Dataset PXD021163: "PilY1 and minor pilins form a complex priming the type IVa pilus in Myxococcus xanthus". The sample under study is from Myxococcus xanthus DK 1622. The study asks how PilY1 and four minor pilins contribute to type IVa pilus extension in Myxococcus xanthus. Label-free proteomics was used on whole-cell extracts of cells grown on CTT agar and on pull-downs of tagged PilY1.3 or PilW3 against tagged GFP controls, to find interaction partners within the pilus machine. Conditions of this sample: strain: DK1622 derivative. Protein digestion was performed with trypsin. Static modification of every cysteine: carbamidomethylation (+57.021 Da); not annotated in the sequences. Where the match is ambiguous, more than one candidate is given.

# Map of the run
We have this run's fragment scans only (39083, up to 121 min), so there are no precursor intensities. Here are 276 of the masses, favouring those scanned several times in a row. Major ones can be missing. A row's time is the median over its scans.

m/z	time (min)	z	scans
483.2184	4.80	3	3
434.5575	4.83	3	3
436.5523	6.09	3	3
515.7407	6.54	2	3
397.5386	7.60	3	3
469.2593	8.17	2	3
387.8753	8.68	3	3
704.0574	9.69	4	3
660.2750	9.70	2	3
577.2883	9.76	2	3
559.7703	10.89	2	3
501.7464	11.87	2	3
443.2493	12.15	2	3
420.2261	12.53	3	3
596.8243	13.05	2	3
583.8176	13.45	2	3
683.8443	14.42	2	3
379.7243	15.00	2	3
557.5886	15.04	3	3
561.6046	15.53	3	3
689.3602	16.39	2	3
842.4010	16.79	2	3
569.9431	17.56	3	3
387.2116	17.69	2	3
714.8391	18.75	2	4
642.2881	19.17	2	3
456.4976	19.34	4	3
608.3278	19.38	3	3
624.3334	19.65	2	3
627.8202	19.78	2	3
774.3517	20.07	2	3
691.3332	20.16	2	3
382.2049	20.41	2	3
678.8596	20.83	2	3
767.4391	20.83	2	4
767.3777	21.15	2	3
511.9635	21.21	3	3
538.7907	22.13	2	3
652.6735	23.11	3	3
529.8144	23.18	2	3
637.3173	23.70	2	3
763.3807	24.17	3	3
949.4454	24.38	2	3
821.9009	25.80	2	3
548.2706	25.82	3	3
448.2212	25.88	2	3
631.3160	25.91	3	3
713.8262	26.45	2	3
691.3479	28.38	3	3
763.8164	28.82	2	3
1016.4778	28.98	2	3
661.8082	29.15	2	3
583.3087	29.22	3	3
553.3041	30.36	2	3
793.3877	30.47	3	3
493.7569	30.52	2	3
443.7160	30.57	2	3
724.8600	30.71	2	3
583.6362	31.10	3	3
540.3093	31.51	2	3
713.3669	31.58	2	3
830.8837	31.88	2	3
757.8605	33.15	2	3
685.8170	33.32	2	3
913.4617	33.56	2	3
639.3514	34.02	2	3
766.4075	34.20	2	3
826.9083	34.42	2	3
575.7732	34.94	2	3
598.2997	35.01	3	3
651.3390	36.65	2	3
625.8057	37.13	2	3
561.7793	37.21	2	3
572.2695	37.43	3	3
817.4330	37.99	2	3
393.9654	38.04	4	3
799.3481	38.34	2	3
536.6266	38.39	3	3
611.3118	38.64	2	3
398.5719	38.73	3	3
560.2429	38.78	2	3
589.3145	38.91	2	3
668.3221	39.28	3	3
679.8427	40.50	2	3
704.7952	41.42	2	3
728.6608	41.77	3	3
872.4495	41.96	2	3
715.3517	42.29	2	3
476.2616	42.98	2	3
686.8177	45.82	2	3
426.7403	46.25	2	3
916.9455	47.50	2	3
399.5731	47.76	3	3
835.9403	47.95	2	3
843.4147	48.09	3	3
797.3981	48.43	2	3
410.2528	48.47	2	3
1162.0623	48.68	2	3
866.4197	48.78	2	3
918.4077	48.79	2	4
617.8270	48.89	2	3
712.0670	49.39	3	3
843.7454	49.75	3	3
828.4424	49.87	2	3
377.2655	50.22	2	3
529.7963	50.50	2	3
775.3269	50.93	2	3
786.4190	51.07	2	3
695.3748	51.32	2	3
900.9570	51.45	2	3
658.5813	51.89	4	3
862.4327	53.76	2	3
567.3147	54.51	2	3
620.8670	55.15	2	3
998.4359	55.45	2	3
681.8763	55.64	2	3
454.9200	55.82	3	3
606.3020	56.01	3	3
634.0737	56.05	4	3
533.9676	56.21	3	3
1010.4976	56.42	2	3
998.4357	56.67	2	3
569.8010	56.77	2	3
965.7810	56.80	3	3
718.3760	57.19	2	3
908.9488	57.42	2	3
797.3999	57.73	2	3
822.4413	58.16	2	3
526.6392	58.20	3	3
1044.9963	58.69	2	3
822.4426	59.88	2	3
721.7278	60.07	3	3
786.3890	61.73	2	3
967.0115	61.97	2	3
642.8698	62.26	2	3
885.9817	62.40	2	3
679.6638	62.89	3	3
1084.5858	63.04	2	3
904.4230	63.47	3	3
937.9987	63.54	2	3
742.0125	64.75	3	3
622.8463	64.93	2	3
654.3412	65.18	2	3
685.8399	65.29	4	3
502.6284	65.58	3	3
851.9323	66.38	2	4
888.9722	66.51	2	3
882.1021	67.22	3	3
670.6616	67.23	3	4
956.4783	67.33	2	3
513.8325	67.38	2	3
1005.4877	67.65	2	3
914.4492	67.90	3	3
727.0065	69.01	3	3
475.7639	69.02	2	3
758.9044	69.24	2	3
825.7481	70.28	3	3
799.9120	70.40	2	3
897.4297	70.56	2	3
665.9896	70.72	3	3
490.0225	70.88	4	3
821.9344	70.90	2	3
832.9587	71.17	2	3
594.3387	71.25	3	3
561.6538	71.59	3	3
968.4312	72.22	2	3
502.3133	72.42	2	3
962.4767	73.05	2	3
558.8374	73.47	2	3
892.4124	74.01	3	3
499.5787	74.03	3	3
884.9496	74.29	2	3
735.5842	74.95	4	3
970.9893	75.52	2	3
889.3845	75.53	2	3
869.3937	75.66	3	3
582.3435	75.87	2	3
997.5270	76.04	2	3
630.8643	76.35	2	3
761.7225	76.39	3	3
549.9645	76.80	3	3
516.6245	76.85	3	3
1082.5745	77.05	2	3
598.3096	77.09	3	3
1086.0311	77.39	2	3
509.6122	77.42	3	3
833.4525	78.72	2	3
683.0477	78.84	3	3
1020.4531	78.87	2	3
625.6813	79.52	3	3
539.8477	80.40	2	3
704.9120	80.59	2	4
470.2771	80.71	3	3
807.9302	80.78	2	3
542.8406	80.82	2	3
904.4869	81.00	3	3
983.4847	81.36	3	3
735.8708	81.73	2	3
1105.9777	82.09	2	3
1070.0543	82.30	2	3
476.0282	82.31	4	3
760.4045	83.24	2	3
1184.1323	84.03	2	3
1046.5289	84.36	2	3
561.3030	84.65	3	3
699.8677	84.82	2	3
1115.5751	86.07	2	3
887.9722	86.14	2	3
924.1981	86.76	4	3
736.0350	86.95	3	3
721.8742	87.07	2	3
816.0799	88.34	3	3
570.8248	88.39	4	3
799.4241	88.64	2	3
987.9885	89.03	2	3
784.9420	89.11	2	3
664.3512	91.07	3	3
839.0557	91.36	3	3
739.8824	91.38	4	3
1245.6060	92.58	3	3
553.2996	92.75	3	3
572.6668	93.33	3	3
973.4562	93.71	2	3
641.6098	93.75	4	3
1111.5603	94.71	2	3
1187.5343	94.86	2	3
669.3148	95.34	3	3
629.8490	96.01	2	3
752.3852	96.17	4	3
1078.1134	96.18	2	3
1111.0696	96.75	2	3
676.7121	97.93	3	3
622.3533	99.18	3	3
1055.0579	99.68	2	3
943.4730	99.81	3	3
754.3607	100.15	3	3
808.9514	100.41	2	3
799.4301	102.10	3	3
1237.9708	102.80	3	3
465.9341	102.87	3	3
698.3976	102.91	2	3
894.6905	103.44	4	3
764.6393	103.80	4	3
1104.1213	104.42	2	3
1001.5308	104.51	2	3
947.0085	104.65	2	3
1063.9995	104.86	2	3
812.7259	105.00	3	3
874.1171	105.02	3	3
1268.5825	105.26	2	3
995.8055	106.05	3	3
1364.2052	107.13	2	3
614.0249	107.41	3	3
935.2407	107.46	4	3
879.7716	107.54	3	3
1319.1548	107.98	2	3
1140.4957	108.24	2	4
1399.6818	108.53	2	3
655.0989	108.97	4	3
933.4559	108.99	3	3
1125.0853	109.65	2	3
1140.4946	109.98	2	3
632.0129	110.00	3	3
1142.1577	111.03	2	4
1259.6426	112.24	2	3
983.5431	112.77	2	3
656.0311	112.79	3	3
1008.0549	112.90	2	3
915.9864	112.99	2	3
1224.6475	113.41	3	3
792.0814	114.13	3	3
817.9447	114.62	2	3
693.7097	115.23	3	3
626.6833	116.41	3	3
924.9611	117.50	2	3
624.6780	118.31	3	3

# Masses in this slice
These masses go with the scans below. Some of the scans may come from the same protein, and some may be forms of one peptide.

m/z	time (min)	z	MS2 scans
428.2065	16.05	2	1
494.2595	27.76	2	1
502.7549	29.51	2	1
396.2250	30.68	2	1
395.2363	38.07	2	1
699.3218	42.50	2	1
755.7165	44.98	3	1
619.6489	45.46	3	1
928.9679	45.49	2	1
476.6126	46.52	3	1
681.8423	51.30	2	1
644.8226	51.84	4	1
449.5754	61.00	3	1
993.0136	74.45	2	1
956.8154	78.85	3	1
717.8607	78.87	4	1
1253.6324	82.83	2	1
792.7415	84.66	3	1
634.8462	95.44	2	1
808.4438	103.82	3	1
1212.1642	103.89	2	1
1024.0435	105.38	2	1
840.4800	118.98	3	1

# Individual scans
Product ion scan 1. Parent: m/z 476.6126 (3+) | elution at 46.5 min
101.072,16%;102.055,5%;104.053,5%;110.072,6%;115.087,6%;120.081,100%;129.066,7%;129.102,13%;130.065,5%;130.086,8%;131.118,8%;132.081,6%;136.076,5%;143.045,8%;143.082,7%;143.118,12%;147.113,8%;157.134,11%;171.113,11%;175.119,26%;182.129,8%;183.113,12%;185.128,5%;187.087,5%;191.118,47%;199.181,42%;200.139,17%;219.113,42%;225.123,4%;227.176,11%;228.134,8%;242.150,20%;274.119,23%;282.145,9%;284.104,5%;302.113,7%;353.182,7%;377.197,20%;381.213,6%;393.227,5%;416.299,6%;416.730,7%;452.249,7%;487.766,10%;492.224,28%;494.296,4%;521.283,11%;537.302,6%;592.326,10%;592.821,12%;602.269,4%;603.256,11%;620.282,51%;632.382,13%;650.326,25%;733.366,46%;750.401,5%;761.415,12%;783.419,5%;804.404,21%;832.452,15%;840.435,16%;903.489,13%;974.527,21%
Candidate peptides:
#1 LLQVAAAESELRK [99%]
From: Asparagine synthetase domain-containing protein (MXAN_4063, Q1D532)
Marked peaks: 101.072 [imm Q], 102.055 [imm E], 129.102 [y1-H2O], 130.086 [y1-NH3], 147.113 [y1], 199.181 [a2], 200.139 [y3-NH3²⁺], 227.176 [b2], 242.150 [internal-VAA], 381.213 [y6²⁺], 416.299 [y3], 416.730 [y7²⁺], 452.249 [y8²⁺], 487.766 [y9²⁺], 537.302 [y10²⁺], 592.326 [y11-H2O²⁺], 592.821 [y11-NH3²⁺], 761.415 [y6], 832.452 [y7], 903.489 [y8], 974.527 [y9]
Looks chimeric with: FAIQDAMR (2+, m/z 476.24): 175.119 [y1], 219.113 [b2], 377.197 [y3], 492.224 [y4], 620.282 [y5], 733.366 [y6], 804.404 [y7]

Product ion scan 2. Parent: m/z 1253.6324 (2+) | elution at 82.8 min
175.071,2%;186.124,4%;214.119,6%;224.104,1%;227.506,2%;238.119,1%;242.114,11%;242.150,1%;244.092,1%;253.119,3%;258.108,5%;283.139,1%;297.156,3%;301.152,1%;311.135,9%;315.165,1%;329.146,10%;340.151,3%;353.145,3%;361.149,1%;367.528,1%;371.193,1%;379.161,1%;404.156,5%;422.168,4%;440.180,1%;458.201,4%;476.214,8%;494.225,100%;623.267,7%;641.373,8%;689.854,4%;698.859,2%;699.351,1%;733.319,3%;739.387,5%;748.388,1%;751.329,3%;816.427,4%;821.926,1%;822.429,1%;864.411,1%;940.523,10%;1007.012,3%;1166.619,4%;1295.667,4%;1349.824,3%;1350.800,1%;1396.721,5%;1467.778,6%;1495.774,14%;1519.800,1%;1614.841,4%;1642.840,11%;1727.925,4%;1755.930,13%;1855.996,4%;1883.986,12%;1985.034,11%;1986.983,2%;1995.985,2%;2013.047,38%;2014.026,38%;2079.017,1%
Candidate peptides:
#1 NVTLGRPTTPEETVFLQEPGSSF [99%]
From: DUF924 domain-containing protein (MXAN_0640, Q1DEL5)
Marked peaks: 175.071 [internal-SS], 186.124 [a2], 214.119 [b2], 224.104 [internal-PGS-H2O], 242.114 [internal-PGS], 242.150 [internal-LQ], 253.119 [y2], 258.108 [internal-QE], 297.156 [b3-H2O], 315.165 [b3], 329.146 [internal-PGSS], 340.151 [y3], 371.193 [internal-LQE], 379.161 [y4-H2O], 476.214 [y5-H2O], 494.225 [y5], 623.267 [y6], 641.373 [b6], 689.854 [b13-H2O²⁺], 698.859 [b13²⁺], 733.319 [y7-H2O], 739.387 [b14-H2O²⁺], 748.388 [b14²⁺], 751.329 [y7], 821.926 [b15²⁺], 822.429 [b15²⁺ iso1], 864.411 [y8], 940.523 [b9], 1007.012 [b18²⁺], 1166.619 [b11], 1295.667 [b12], 1396.721 [b13], 1467.778 [a14], 1495.774 [b14], 1614.841 [a15], 1642.840 [b15], 1727.925 [a16], 1755.930 [b16], 1855.996 [a17], 1883.986 [b17], 1985.034 [a18], 1995.985 [b18-NH3], 2013.047 [b18], 2079.017 [y19]

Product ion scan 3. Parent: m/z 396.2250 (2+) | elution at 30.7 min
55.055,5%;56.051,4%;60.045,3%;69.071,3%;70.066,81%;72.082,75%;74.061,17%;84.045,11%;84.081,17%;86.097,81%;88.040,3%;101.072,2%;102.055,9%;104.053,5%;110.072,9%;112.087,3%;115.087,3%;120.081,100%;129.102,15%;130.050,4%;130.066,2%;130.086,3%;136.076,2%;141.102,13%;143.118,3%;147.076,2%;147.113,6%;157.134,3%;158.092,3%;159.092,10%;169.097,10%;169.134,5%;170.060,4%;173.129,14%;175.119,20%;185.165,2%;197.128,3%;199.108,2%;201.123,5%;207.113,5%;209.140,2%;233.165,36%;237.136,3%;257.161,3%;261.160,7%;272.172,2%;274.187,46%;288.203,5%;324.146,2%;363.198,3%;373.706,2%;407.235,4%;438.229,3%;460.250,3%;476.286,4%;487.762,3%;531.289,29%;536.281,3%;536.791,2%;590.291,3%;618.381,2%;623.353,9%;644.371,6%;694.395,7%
Candidate peptides:
#1 FLAADVR [98%]
From: Asparagine synthetase domain-containing protein (MXAN_4063, Q1D532)
Marked peaks: 72.082 [imm V], 86.097 [imm L/I], 88.040 [imm D], 112.087 [imm R-NH3], 120.081 [imm F], 158.092 [y1-NH3], 175.119 [y1], 233.165 [a2], 257.161 [y2-NH3], 261.160 [b2], 274.187 [y2], 460.250 [y4], 531.289 [y5], 644.371 [y6]

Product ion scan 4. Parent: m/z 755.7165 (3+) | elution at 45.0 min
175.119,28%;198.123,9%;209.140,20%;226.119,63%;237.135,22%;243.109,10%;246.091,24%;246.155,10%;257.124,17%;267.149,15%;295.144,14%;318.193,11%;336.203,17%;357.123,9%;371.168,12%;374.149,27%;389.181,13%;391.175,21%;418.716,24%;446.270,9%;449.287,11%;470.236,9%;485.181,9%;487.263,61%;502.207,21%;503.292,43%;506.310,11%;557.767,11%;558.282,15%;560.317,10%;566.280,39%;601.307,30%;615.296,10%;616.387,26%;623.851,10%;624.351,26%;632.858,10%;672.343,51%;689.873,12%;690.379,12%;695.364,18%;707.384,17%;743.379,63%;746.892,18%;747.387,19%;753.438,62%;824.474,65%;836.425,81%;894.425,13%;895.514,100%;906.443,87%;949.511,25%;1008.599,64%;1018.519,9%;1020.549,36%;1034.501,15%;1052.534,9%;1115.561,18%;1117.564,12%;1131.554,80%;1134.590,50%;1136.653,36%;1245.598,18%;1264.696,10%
Candidate peptides:
#1 HVVLGSNELANPQYAANPTNR [99%]
From: Asparagine synthetase domain-containing protein (MXAN_4063, Q1D532)
Marked peaks: 175.119 [y1], 198.123 [internal-PQ-CO], 209.140 [a2], 226.119 [internal-PQ], 237.135 [b2], 257.124 [internal-AAN], 318.193 [b3-H2O], 336.203 [b3], 389.181 [internal-PQY], 418.716 [b8²⁺], 449.287 [b4], 470.236 [y4-NH3], 487.263 [y4], 506.310 [b5], 557.767 [y10-NH3²⁺], 566.280 [y10²⁺], 601.307 [y5], 672.343 [y6], 707.384 [b7], 743.379 [y7], 836.425 [b8], 906.443 [y8], 949.511 [b9], 1020.549 [b10], 1034.501 [y9], 1117.564 [b11-NH3], 1131.554 [y10], 1134.590 [b11], 1245.598 [y11]
Looks chimeric with: MNQQLAAHLGSIAR (2+, m/z 755.40): 246.091 [b2], 246.155 [y2], 374.149 [b3], 446.270 [y4], 502.207 [b4], 503.292 [y5], 615.296 [b5], 753.438 [y7], 824.474 [y8], 894.425 [b8], 895.514 [y9], 1008.599 [y10], 1136.653 [y11]

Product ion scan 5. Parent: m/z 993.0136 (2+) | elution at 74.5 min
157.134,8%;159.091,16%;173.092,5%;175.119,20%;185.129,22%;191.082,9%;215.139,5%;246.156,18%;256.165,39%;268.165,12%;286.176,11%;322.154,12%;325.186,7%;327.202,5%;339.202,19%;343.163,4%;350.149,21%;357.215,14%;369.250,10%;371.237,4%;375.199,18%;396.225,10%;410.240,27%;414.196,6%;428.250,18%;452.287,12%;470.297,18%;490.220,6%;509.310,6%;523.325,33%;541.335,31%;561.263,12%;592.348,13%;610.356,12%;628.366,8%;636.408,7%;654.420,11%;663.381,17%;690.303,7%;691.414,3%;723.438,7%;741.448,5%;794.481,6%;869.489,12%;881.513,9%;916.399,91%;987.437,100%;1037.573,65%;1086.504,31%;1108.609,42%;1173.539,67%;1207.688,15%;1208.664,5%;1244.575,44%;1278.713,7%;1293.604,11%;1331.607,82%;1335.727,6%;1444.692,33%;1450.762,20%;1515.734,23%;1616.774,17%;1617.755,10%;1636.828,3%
Candidate peptides:
#1 ALALTALSASVAPEEADEAR [99%]
From: Asparagine synthetase domain-containing protein (MXAN_4063, Q1D532)
Marked peaks: 157.134 [a2], 173.092 [internal-TA], 175.119 [y1], 185.129 [b2], 215.139 [internal-LT], 246.156 [y2], 256.165 [b3], 268.165 [internal-VAP], 286.176 [internal-ALT], 357.215 [internal-ALTA], 369.250 [b4], 375.199 [y3], 452.287 [b5-H2O], 470.297 [b5], 523.325 [b6-H2O], 541.335 [b6], 561.263 [y5], 636.408 [b7-H2O], 654.420 [b7], 690.303 [y6], 723.438 [b8-H2O], 741.448 [b8], 794.481 [b9-H2O], 881.513 [b10-H2O], 916.399 [y8], 987.437 [y9], 1086.504 [y10], 1173.539 [y11], 1244.575 [y12], 1331.607 [y13], 1444.692 [y14], 1515.734 [y15], 1616.774 [y16]

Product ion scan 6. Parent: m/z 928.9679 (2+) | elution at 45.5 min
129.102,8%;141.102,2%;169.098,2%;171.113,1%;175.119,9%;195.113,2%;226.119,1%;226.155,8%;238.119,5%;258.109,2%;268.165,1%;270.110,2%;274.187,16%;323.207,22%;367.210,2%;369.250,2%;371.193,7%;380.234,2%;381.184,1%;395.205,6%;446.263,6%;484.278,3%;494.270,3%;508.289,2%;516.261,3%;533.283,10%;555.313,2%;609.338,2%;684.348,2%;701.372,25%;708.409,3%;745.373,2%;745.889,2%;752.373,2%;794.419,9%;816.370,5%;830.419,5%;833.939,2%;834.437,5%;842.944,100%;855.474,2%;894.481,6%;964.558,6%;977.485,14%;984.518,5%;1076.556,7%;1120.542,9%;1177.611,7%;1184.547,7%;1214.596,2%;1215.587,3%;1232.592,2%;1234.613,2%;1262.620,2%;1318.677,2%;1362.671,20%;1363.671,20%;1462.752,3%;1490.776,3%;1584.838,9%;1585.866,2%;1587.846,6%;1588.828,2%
Candidate peptides:
#1 GDPPKGQTVFEPAPGGFR [99%]
From: Methylenetetrahydrofolate reductase (metF, Q1D7X5)
Marked peaks: 141.102 [internal-PA-CO], 169.098 [internal-PA], 175.119 [y1], 195.113 [internal-PP], 226.119 [internal-APG], 226.155 [internal-PK], 270.110 [b3], 323.207 [internal-PPK], 508.289 [internal-PPKGQ], 516.261 [y5-NH3], 533.283 [y5], 609.338 [internal-PPKGQT], 684.348 [y7-NH3], 701.372 [y7], 745.889 [y14²⁺], 794.419 [y15²⁺], 830.419 [y8], 833.939 [y16-H2O²⁺], 834.437 [y16-NH3²⁺], 842.944 [y16²⁺], 977.485 [y9], 1076.556 [y10], 1177.611 [y11], 1362.671 [y13], 1363.671 [y13 iso1], 1490.776 [y14], 1587.846 [y15]

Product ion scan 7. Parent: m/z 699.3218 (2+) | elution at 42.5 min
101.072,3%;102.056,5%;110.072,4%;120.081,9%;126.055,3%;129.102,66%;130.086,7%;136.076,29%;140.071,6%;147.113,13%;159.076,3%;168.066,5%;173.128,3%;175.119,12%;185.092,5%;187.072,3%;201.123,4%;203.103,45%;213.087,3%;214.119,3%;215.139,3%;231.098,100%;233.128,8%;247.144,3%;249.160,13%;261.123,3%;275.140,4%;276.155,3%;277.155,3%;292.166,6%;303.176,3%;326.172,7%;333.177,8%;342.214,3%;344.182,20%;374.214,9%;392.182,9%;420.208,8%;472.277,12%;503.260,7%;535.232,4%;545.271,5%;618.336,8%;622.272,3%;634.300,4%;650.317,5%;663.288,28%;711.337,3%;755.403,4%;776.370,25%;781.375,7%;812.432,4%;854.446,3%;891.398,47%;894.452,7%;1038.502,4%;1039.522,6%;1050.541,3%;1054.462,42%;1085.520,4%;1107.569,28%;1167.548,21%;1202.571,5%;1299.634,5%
Candidate peptides:
#1 TELYDICEAQR [99%]
From: Asparagine synthetase domain-containing protein (MXAN_4063, Q1D532)
Marked peaks: 101.072 [imm Q], 102.056 [imm E], 136.076 [imm Y], 175.119 [y1], 203.103 [a2], 213.087 [b2-H2O], 231.098 [b2], 249.160 [internal-LY-CO], 277.155 [internal-LY], 303.176 [y2], 326.172 [b3-H2O], 344.182 [b3], 374.214 [y3], 392.182 [internal-LYD], 503.260 [y4], 622.272 [b5], 663.288 [y5], 776.370 [y6], 891.398 [y7], 1054.462 [y8], 1167.548 [y9]

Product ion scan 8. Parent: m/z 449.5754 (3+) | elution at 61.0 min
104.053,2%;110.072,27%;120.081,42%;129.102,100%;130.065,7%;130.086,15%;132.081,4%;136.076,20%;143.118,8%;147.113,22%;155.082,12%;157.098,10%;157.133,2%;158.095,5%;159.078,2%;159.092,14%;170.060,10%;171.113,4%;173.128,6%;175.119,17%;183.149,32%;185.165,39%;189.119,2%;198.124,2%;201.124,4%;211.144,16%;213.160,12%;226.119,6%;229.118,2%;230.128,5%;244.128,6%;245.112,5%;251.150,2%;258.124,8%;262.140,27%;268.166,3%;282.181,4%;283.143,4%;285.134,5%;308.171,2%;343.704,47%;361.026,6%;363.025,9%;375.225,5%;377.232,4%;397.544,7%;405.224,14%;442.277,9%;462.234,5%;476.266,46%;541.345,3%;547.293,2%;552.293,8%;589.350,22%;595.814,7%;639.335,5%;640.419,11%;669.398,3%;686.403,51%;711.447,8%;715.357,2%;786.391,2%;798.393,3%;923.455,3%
Candidate peptides:
#1 GVPGIHFYTLN[+0.9840]K [99%]
From: Methylenetetrahydrofolate reductase (metF, Q1D7X5)
Marked peaks: 110.072 [imm H], 120.081 [imm F], 129.102 [a2], 130.086 [y1-NH3], 136.076 [imm Y], 143.118 [internal-GI-CO], 147.113 [y1], 155.082 [internal-PG], 157.098 [b2], 171.113 [internal-GI], 201.124 [internal-LN[+0.9840]-CO], 229.118 [internal-LN[+0.9840]], 230.128 [y4-NH3²⁺], 244.128 [y2-H2O], 245.112 [y2-NH3], 251.150 [internal-IH], 262.140 [y2], 268.166 [internal-PGI], 285.134 [internal-HF], 308.171 [internal-GIH], 375.225 [y3], 397.544 [y10³⁺], 405.224 [internal-PGIH], 462.234 [y7²⁺], 476.266 [y4], 547.293 [y9²⁺], 552.293 [internal-PGIHF], 595.814 [y10²⁺], 639.335 [y5], 715.357 [internal-PGIHFY], 786.391 [y6], 923.455 [y7]

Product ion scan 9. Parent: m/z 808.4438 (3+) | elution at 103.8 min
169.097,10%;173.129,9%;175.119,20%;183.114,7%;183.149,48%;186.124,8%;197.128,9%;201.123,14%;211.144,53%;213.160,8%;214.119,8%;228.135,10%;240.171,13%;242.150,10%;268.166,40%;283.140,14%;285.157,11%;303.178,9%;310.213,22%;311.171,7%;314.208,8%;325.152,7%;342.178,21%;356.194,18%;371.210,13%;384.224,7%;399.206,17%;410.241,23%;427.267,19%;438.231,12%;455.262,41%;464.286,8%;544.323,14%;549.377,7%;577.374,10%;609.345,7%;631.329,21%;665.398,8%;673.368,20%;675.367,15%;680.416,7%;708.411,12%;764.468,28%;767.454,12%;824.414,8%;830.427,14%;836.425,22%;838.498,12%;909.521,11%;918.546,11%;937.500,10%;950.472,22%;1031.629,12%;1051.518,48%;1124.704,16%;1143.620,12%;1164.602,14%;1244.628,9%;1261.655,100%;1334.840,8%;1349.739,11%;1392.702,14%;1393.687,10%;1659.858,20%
Candidate peptides:
#1 AGINVPIVPGIMPITNYEQIQR [99%]
From: Methylenetetrahydrofolate reductase (metF, Q1D7X5)
Marked peaks: 175.119 [y1], 183.149 [internal-PI-CO], 186.124 [internal-NV-CO], 197.128 [internal-VP], 211.144 [internal-PI], 213.160 [internal-IV], 214.119 [internal-NV], 228.135 [internal-IN], 242.150 [b3], 268.166 [internal-PGI], 285.157 [internal-GIN], 303.178 [y2], 310.213 [internal-VPI], 311.171 [internal-NVP], 356.194 [b4], 384.224 [internal-GINV], 399.206 [internal-PGIM], 427.267 [a5], 438.231 [b5-NH3], 455.262 [b5], 464.286 [internal-PIVPG], 544.323 [y4], 577.374 [internal-PIVPGI], 609.345 [internal-PGIMPI], 631.329 [y10²⁺], 665.398 [b7], 673.368 [y5], 764.468 [b8], 830.427 [y14²⁺], 836.425 [y6], 918.546 [b10], 950.472 [y7], 1031.629 [b11], 1051.518 [y8], 1164.602 [y9], 1244.628 [y10-NH3], 1261.655 [y10], 1392.702 [y11], 1659.858 [y14]

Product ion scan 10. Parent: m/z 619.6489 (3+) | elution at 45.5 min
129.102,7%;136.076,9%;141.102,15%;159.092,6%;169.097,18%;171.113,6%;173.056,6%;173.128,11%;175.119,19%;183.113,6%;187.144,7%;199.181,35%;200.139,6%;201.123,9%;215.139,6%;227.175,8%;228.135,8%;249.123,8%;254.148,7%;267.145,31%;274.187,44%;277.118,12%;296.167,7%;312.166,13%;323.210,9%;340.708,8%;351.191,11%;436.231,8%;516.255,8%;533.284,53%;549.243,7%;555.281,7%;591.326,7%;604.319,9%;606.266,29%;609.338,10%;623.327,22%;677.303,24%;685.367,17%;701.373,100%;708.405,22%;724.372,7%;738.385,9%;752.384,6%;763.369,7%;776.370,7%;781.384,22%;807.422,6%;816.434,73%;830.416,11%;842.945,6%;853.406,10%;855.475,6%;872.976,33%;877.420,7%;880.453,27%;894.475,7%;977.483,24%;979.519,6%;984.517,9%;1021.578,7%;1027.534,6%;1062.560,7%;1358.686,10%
The same neutral mass as scan 6, in a different charge state and at about the same time. Recurring here: that scan's y1, y5, y7, y8, y9 and y16²⁺.
Candidate peptides:
#1 GDPPKGQTVFEPAPGGFR [99%]
From: Methylenetetrahydrofolate reductase (metF, Q1D7X5)
Marked peaks: 173.056 [b2], 175.119 [y1], 267.145 [y5²⁺], 323.210 [internal-PPK], 351.191 [y7²⁺], 436.231 [y4], 516.255 [y5-NH3], 533.284 [y5], 604.319 [y6], 609.338 [internal-PPKGQT], 701.373 [y7], 763.369 [b8-H2O], 781.384 [b8], 830.416 [y8], 842.945 [y16²⁺], 880.453 [b9], 977.483 [y9]
Looks chimeric with: ILGALRPAGDGLTPHDVR (3+, m/z 620.01): 227.175 [b2], 274.187 [y2], 623.327 [y5], 724.372 [y6], 894.475 [y8], 1021.578 [b11]

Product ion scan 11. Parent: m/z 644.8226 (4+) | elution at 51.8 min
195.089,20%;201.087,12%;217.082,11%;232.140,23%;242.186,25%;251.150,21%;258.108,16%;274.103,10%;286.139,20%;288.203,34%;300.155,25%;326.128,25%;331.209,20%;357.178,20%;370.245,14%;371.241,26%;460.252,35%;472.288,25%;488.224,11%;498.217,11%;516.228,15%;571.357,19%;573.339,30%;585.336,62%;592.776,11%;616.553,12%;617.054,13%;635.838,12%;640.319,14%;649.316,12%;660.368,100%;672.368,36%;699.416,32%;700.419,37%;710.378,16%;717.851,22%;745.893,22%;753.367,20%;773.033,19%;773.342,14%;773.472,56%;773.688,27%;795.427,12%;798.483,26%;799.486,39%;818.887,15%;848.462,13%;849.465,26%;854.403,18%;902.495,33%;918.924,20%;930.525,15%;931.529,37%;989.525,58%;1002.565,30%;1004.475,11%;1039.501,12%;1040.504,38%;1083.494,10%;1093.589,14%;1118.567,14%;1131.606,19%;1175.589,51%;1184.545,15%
Candidate peptides:
#1 IKQEAGIEAMAHLTCGGHSPAELR [99%]
From: Methylenetetrahydrofolate reductase (metF, Q1D7X5)
Marked peaks: 242.186 [b2], 258.108 [internal-EAG], 288.203 [y2], 370.245 [b3], 585.336 [y5], 592.776 [y11²⁺], 616.553 [y23⁴⁺], 640.319 [b12²⁺], 649.316 [y12²⁺], 672.368 [y6], 717.851 [y13²⁺], 753.367 [y14²⁺], 818.887 [y15²⁺], 854.403 [y16²⁺], 918.924 [y17²⁺], 1039.501 [y20²⁺], 1083.494 [y10], 1184.545 [y11]
Looks chimeric with: IGESELSIEVGR (2+, m/z 644.84): 232.140 [y2], 300.155 [b3], 331.209 [y3], 460.252 [y4], 516.228 [b5], 573.339 [y5], 660.368 [y6], 902.495 [y8], 989.525 [y9], 1118.567 [y10], 1175.589 [y11]

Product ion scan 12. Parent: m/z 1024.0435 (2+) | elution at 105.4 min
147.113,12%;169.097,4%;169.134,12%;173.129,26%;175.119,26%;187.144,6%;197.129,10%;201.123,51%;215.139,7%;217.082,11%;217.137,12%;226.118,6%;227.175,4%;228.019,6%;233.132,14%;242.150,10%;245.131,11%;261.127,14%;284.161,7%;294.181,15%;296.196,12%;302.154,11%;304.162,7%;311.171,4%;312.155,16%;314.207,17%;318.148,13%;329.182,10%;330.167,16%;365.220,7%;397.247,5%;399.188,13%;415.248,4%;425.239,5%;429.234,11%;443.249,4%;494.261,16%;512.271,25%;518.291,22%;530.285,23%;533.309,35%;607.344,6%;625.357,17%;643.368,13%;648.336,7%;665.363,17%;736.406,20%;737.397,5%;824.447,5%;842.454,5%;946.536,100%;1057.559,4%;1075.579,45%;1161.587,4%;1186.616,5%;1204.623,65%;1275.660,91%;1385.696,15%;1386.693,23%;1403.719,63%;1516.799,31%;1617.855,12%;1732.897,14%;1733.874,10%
Candidate peptides: no peptide assigned
Some peaks fit a peptide that may have been co-isolated: SLLDTLQAEEPIAFTLER (2+, m/z 1023.54): 175.119 [y1], 201.123 [b2], 304.162 [y2], 314.207 [b3], 429.234 [b4], 518.291 [y4], 530.285 [b5], 643.368 [b6], 665.363 [y5], 946.536 [y8], 1075.579 [y9], 1204.623 [y10], 1275.660 [y11], 1403.719 [y12], 1516.799 [y13], 1617.855 [y14]

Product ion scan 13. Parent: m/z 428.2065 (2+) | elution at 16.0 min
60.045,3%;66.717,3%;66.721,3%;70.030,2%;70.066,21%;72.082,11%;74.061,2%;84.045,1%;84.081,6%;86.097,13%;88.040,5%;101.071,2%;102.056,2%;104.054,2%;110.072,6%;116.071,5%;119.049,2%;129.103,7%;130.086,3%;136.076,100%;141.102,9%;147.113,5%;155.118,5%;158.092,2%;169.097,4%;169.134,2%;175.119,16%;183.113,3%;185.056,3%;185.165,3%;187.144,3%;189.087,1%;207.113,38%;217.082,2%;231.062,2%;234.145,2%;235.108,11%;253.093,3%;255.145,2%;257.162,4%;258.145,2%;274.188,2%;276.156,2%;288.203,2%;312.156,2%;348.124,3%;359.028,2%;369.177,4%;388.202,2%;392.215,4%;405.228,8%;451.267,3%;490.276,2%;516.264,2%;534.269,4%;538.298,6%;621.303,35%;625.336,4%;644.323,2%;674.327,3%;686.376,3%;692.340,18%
Candidate peptides:
#1 YASEMVR [99%]
From: Methylenetetrahydrofolate reductase (metF, Q1D7X5)
Marked peaks: 60.045 [imm S], 72.082 [imm V], 84.045 [imm E-H2O], 102.056 [imm E], 104.054 [imm M], 136.076 [imm Y], 158.092 [y1-NH3], 175.119 [y1], 189.087 [internal-SE-CO], 207.113 [a2], 217.082 [internal-SE], 235.108 [b2], 257.162 [y2-NH3], 274.188 [y2], 348.124 [internal-SEM], 388.202 [y3-NH3], 405.228 [y3], 516.264 [y4-H2O], 534.269 [y4], 621.303 [y5], 674.327 [y6-H2O], 692.340 [y6]

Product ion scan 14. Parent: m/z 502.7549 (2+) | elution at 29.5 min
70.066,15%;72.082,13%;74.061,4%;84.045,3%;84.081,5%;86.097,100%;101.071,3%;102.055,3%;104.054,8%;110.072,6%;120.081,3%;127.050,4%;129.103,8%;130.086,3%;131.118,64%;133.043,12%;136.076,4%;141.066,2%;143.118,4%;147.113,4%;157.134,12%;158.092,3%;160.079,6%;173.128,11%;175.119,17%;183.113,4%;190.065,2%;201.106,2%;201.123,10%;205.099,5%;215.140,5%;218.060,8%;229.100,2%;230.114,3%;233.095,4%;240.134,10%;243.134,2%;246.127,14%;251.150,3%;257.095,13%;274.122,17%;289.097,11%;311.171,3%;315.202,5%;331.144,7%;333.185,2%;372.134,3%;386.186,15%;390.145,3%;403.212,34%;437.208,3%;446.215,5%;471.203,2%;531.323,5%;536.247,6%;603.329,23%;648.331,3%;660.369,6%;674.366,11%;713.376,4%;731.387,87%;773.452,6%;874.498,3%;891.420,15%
Candidate peptides:
#1 LCGATVPMR [99%]
From: Methylenetetrahydrofolate reductase (metF, Q1D7X5)
Marked peaks: 70.066 [imm P], 72.082 [imm V], 74.061 [imm T], 86.097 [imm L/I], 104.054 [imm M], 133.043 [imm C(cam)], 158.092 [y1-NH3], 173.128 [internal-TV-CO], 175.119 [y1], 183.113 [internal-TV-H2O], 190.065 [internal-CG-CO], 201.106 [internal-PM-CO], 201.123 [internal-TV], 218.060 [internal-CG], 229.100 [internal-PM], 230.114 [internal-GAT], 243.134 [y4-NH3²⁺], 246.127 [a2], 274.122 [b2], 289.097 [internal-CGA], 331.144 [b3], 386.186 [y3-NH3], 390.145 [internal-CGAT], 403.212 [y3], 437.208 [y8-H2O²⁺], 446.215 [y8²⁺], 603.329 [y5], 674.366 [y6], 713.376 [y7-H2O], 731.387 [y7], 891.420 [y8]

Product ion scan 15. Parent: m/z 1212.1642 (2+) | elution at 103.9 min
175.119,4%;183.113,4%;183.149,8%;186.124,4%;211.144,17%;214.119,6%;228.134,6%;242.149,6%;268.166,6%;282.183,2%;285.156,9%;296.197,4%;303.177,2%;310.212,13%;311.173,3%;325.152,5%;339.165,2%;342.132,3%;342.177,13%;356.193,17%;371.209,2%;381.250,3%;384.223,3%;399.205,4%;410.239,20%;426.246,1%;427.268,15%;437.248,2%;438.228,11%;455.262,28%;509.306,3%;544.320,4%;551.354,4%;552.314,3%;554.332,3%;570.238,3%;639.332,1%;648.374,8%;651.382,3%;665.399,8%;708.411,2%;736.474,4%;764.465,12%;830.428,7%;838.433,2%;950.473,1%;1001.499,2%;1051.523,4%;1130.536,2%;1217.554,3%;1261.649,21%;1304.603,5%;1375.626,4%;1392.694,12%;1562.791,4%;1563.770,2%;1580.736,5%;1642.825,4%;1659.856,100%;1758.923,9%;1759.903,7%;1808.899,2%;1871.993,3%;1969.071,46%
Same neutral mass as scan 9, at another charge and at about the same time. Recurring here: that scan's y2, y4, y7, y8, y10, y11, y14 and y14²⁺.
Candidate peptides:
#1 AGINVPIVPGIMPITNYEQIQR [99%]
From: Methylenetetrahydrofolate reductase (metF, Q1D7X5)
Marked peaks: 175.119 [y1], 183.149 [internal-PI-CO], 186.124 [internal-NV-CO], 211.144 [internal-PI], 214.119 [internal-NV], 228.134 [internal-IN], 242.149 [b3], 268.166 [internal-PGI], 285.156 [internal-GIN], 303.177 [y2], 310.212 [internal-VPI], 311.173 [internal-NVP], 339.165 [b4-NH3], 356.193 [b4], 384.223 [internal-GINV], 399.205 [internal-PGIM], 427.268 [a5], 437.248 [b5-H2O], 438.228 [b5-NH3], 455.262 [b5], 544.320 [y4], 552.314 [b6], 648.374 [b7-NH3], 665.399 [b7], 736.474 [a8], 764.465 [b8], 830.428 [y14²⁺], 950.473 [y7], 1051.523 [y8], 1261.649 [y10], 1392.694 [y11], 1562.791 [y13], 1642.825 [y14-NH3], 1659.856 [y14], 1758.923 [y15], 1871.993 [y16], 1969.071 [y17]

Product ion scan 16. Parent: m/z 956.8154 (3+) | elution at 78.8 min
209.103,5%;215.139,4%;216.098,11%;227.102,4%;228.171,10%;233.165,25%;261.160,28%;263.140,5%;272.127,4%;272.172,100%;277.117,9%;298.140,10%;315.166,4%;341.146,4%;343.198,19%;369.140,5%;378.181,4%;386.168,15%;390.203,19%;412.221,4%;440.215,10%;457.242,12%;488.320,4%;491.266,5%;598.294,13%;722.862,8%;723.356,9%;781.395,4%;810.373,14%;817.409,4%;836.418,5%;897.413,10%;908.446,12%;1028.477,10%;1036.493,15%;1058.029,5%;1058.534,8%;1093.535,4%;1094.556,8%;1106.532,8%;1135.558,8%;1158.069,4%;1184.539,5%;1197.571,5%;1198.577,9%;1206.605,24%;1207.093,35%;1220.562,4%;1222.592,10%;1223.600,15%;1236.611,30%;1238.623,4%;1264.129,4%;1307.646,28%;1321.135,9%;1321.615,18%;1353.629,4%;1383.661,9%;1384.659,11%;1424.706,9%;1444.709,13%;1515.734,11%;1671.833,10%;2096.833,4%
Candidate peptides:
#1 VKDNPEAMAQLGVAHATVQCMELLSR [99%]
From: Methylenetetrahydrofolate reductase (metF, Q1D7X5)
Marked peaks: 228.171 [b2], 298.140 [internal-PEA], 341.146 [internal-NPE], 343.198 [b3], 440.215 [b4-NH3], 457.242 [b4], 488.320 [y4], 722.862 [y12²⁺], 781.395 [b15²⁺], 836.418 [y15²⁺], 908.446 [y7], 1036.493 [y8], 1058.029 [y19²⁺], 1058.534 [y19²⁺ iso1], 1135.558 [y9], 1158.069 [y21²⁺], 1206.605 [y22²⁺], 1236.611 [y10], 1307.646 [y11], 1321.135 [y24²⁺], 1424.706 [b14], 1444.709 [y12], 1515.734 [y13], 1671.833 [y15]

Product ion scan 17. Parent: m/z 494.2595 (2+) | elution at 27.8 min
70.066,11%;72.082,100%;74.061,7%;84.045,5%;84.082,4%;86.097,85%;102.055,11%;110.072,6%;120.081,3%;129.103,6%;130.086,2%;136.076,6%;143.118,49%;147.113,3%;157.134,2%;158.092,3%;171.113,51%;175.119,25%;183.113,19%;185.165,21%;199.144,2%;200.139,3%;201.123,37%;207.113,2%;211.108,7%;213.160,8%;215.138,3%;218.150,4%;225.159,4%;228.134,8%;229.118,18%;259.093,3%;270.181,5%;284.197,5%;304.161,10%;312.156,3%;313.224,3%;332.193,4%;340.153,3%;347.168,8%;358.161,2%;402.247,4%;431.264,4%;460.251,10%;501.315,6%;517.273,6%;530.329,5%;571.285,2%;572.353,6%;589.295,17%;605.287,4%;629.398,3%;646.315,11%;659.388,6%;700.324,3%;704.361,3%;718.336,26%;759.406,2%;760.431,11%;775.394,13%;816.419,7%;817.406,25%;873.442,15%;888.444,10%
Candidate peptides:
#1 VAVEELGDR [99%]
From: Asparagine synthetase domain-containing protein (MXAN_4063, Q1D532)
Marked peaks: 72.082 [imm V], 84.045 [imm E-H2O], 86.097 [imm L/I], 102.055 [imm E], 143.118 [a2], 158.092 [y1-NH3], 171.113 [b2], 175.119 [y1], 201.123 [internal-VE-CO], 211.108 [internal-VE-H2O], 229.118 [internal-VE], 259.093 [internal-EE], 270.181 [b3], 340.153 [internal-VEE-H2O], 347.168 [y3], 358.161 [internal-VEE], 460.251 [y4], 571.285 [y5-H2O], 589.295 [y5], 700.324 [y6-H2O], 718.336 [y6], 817.406 [y7], 888.444 [y8]
Looks chimeric with: VIAVVSDER (2+, m/z 494.28): 213.160 [b2], 284.197 [b3], 304.161 [y2], 605.287 [y5], 704.361 [y6], 775.394 [y7]

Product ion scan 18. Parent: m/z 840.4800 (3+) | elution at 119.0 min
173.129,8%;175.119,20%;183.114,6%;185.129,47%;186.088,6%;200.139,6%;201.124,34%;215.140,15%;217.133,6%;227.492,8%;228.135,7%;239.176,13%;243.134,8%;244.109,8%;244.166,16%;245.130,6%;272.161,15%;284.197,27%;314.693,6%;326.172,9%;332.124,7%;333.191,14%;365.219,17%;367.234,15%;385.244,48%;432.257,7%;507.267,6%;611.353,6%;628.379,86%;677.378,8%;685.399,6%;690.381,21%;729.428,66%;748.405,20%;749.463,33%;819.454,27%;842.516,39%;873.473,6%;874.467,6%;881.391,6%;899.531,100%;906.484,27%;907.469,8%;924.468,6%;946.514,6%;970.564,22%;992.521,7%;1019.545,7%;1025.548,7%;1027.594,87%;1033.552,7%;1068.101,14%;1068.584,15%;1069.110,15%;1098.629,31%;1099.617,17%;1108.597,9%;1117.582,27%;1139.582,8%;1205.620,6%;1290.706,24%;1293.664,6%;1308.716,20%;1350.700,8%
Candidate peptides:
#1 LAVTPPGLPLDFSLAGAGLTPVVSAR [99%]
From: Immunity MXAN-0049 protein domain-containing protein (MXAN_6544, Q1CY57)
Marked peaks: 173.129 [internal-VT-CO], 175.119 [y1], 183.114 [internal-VT-H2O], 185.129 [b2], 186.088 [internal-GAG], 201.124 [internal-VT], 215.140 [internal-LT], 272.161 [internal-AVT], 284.197 [b3], 314.693 [y6²⁺], 326.172 [internal-PLD], 333.191 [y3], 365.219 [y7²⁺], 367.234 [b4-H2O], 385.244 [b4], 432.257 [y4], 611.353 [y6-NH3], 628.379 [y6], 729.428 [y7], 749.463 [b8], 842.516 [y8], 899.531 [y9], 970.564 [y10], 1027.594 [y11], 1068.101 [y22²⁺], 1098.629 [y12], 1290.706 [b13-H2O], 1308.716 [b13]

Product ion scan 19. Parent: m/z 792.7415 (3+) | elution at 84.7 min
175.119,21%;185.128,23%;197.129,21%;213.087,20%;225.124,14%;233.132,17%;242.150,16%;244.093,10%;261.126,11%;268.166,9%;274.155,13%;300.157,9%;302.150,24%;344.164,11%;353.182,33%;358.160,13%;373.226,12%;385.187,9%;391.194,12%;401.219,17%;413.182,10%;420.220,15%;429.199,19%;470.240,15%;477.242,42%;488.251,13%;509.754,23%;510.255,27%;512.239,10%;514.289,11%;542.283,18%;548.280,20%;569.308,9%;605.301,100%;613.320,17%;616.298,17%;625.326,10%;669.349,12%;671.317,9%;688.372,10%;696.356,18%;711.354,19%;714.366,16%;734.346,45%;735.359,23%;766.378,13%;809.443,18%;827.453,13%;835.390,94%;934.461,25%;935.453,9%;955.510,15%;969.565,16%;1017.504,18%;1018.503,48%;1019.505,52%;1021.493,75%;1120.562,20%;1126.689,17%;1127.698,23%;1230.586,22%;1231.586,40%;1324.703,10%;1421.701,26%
Candidate peptides:
#1 ALEDLATLQPGFVSVTEGAGGSTR [99%]
From: Methylenetetrahydrofolate reductase (metF, Q1D7X5)
Marked peaks: 175.119 [y1], 185.128 [b2], 242.150 [internal-LQ], 300.157 [internal-DLA], 302.150 [internal-PGF], 358.160 [internal-LED], 401.219 [internal-PGFV], 420.220 [y4], 429.199 [b4], 477.242 [y5], 488.251 [internal-PGFVS], 514.289 [a5], 542.283 [b5], 548.280 [y6], 605.301 [y7], 613.320 [b6], 696.356 [b7-H2O], 711.354 [y15²⁺], 714.366 [b7], 734.346 [y8], 766.378 [y16-H2O²⁺], 809.443 [b8-H2O], 827.453 [b8], 835.390 [y9], 934.461 [y10], 955.510 [b9], 1021.493 [y11], 1120.562 [y12], 1421.701 [y15]

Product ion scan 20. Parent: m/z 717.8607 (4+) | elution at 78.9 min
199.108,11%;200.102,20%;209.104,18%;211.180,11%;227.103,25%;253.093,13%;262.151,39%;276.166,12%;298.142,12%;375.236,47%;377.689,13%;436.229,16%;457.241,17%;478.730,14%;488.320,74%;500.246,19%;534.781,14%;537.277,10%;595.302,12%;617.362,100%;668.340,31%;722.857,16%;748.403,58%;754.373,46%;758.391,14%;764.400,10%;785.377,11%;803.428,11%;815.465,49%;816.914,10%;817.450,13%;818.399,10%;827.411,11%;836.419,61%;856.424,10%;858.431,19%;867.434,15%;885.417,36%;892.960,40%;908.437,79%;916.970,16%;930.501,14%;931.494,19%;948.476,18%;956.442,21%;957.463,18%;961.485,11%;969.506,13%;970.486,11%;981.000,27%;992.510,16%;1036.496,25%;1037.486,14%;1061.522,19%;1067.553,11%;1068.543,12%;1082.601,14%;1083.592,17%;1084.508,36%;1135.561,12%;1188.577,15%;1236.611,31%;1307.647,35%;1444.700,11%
Same neutral mass as scan 16, in a different charge state and at about the same time. The peaks in common include that scan's y7, y8, y9, y10, y11, y12, y12²⁺ and y15²⁺.
Candidate peptides:
#1 VKDNPEAMAQLGVAHATVQCMELLSR [99%]
From: Methylenetetrahydrofolate reductase (metF, Q1D7X5)
Marked peaks: 199.108 [internal-PE-CO], 200.102 [internal-AQ], 209.104 [internal-AH], 227.103 [internal-PE], 262.151 [y2], 298.142 [internal-PEA], 375.236 [y3], 377.689 [b7²⁺], 457.241 [b4], 478.730 [b9²⁺], 488.320 [y4], 617.362 [y5], 668.340 [b13-H2O²⁺], 722.857 [y12²⁺], 748.403 [y6], 754.373 [b7], 816.914 [b16²⁺], 827.411 [y15-H2O²⁺], 836.419 [y15²⁺], 858.431 [b17-H2O²⁺], 867.434 [b17²⁺], 885.417 [b8], 892.960 [y16²⁺], 908.437 [y7], 916.970 [b18²⁺], 948.476 [y17-NH3²⁺], 981.000 [b19²⁺], 992.510 [y18²⁺], 1036.496 [y8], 1084.508 [b10], 1135.561 [y9], 1236.611 [y10], 1307.647 [y11], 1444.700 [y12]

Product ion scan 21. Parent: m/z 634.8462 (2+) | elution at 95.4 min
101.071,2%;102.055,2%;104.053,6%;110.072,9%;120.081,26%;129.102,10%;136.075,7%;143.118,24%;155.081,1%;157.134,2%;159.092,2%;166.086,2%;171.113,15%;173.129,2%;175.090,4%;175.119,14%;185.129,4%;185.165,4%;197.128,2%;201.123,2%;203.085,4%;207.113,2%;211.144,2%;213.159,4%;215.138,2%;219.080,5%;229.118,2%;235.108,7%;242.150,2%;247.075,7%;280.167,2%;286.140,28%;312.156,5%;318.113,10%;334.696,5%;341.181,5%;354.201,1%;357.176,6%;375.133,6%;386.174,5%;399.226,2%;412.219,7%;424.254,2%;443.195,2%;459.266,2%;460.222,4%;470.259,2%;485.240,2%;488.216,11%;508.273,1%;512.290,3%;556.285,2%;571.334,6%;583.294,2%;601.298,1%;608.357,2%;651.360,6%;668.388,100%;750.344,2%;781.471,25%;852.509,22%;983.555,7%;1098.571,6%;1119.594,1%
Candidate peptides:
#1 GLDMALPPLWR [99%]
From: DUF924 domain-containing protein (MXAN_0640, Q1DEL5)
Marked peaks: 104.053 [imm M], 143.118 [a2], 157.134 [internal-AL-CO], 159.092 [imm W], 171.113 [b2], 175.090 [internal-MA-CO], 175.119 [y1], 185.129 [internal-AL], 201.123 [internal-LD-CO], 203.085 [internal-MA], 211.144 [internal-LP], 219.080 [internal-DM-CO], 229.118 [internal-LD], 247.075 [internal-DM], 286.140 [b3], 318.113 [internal-DMA], 334.696 [y5²⁺], 460.222 [a5], 488.216 [b5], 571.334 [y4], 583.294 [b6-H2O], 601.298 [b6], 651.360 [y5-NH3], 668.388 [y5], 781.471 [y6], 852.509 [y7], 983.555 [y8], 1098.571 [y9]

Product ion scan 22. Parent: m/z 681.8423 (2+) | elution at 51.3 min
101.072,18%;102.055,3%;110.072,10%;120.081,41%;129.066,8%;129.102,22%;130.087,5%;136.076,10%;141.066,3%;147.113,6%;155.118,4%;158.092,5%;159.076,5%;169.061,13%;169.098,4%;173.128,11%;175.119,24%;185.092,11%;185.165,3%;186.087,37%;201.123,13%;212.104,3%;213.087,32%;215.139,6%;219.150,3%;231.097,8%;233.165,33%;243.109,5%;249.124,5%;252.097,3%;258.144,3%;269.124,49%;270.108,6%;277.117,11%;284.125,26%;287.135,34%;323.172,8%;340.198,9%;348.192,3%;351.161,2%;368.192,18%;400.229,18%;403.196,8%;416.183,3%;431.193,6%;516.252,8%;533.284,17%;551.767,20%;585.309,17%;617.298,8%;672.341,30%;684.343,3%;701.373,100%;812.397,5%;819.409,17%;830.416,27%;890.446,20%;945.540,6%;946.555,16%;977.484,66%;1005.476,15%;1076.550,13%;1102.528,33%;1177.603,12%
Compared with scan 6, the neutral mass is about 494.25 Da lighter. Recurring here: scan 6's y1, y5, y7, y9, y10 and y11.
Candidate peptides:
#1 GQTVFEPAPGGFR [99%]
From: Methylenetetrahydrofolate reductase (metF, Q1D7X5)
Marked peaks: 101.072 [imm Q], 102.055 [imm E], 120.081 [imm F], 158.092 [a2], 169.061 [b2-NH3], 169.098 [internal-PA], 173.128 [internal-TV-CO], 175.119 [y1], 186.087 [b2], 201.123 [internal-TV], 212.104 [internal-PGG], 249.124 [internal-FE-CO], 269.124 [b3-H2O], 270.108 [b3-NH3], 277.117 [internal-FE], 287.135 [b3], 323.172 [internal-PAPG], 348.192 [internal-TVF], 368.192 [b4-H2O], 533.284 [y5], 684.343 [y7-NH3], 701.373 [y7], 812.397 [b8-H2O], 977.484 [y9], 1076.550 [y10], 1177.603 [y11]

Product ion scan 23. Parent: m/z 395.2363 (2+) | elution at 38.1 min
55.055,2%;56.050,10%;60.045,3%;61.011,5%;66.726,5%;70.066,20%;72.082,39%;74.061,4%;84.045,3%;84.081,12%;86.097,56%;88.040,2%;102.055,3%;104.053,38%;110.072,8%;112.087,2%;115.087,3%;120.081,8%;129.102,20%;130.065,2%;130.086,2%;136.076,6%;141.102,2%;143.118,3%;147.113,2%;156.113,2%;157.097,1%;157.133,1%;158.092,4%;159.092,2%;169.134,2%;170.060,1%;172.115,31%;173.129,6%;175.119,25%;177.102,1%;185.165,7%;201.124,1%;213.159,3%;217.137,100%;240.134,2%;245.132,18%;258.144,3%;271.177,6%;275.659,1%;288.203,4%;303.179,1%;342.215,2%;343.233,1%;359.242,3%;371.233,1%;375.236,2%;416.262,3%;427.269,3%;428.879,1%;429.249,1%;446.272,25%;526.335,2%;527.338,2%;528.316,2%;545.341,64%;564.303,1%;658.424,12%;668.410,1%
Candidate peptides:
#1 MIVSALR [99%]
From: Methylenetetrahydrofolate reductase (metF, Q1D7X5)
Marked peaks: 60.045 [imm S], 72.082 [imm V], 86.097 [imm L/I], 104.053 [imm M], 112.087 [imm R-NH3], 158.092 [y1-NH3], 175.119 [y1], 185.165 [internal-IV-CO], 213.159 [internal-IV], 217.137 [a2], 240.134 [internal-VSA-H2O], 245.132 [b2], 258.144 [internal-VSA], 271.177 [y2-NH3], 288.203 [y2], 342.215 [y3-NH3], 359.242 [y3], 429.249 [y4-NH3], 446.272 [y4], 528.316 [y5-NH3], 545.341 [y5], 658.424 [y6]

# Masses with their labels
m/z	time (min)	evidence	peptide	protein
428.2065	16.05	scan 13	YASEMVR	metF
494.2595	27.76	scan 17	VAVEELGDR	Asparagine synthetase domain-containing protein (Q1D532)
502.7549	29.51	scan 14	LCGATVPMR	metF
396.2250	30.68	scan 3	FLAADVR	Asparagine synthetase domain-containing protein (Q1D532)
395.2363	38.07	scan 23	MIVSALR	metF
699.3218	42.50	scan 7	TELYDICEAQR	Asparagine synthetase domain-containing protein (Q1D532)
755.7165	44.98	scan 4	HVVLGSNELANPQYAANPTNR	Asparagine synthetase domain-containing protein (Q1D532)
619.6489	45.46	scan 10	GDPPKGQTVFEPAPGGFR	metF
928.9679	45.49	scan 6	GDPPKGQTVFEPAPGGFR	metF
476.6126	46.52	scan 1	LLQVAAAESELRK	Asparagine synthetase domain-containing protein (Q1D532)
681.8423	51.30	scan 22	GQTVFEPAPGGFR	metF
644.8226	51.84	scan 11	IKQEAGIEAMAHLTCGGHSPAELR	metF
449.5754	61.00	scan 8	GVPGIHFYTLN[+0.9840]K	metF
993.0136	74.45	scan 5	ALALTALSASVAPEEADEAR	Asparagine synthetase domain-containing protein (Q1D532)
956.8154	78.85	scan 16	VKDNPEAMAQLGVAHATVQCMELLSR	metF
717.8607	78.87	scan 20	VKDNPEAMAQLGVAHATVQCMELLSR	metF
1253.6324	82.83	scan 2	NVTLGRPTTPEETVFLQEPGSSF	DUF924 domain-containing protein (Q1DEL5)
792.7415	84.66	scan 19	ALEDLATLQPGFVSVTEGAGGSTR	metF
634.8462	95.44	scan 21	GLDMALPPLWR	DUF924 domain-containing protein (Q1DEL5)
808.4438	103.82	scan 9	AGINVPIVPGIMPITNYEQIQR	metF
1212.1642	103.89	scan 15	AGINVPIVPGIMPITNYEQIQR	metF
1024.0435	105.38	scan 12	unknown	-
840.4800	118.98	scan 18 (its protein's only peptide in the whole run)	LAVTPPGLPLDFSLAGAGLTPVVSAR	Immunity MXAN-0049 protein domain-containing protein (Q1CY57) (rests on one peptide)

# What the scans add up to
- Scans 1, 3, 4, 5, 7 and 17: 6 peptides of Asparagine synthetase domain-containing protein (MXAN_4063, Q1D532). These scans cover residues 47-75, 85-105, 111-121, 202-214 and 241-247 of its 298 residues.
- Scans 2 and 21: 2 peptides of DUF924 domain-containing protein (MXAN_0640, Q1DEL5). These scans cover residues 95-105 and 162-184 of its 184 residues.
- Scans 6, 8, 9, 10, 11, 13, 14, 15, 16, 19, 20, 22 and 23: 10 peptides of Methylenetetrahydrofolate reductase (metF, Q1D7X5). These scans cover residues 33-56, 66-89, 108-132, 197-218, 222-230, 238-275 and 281-287 of its 290 residues.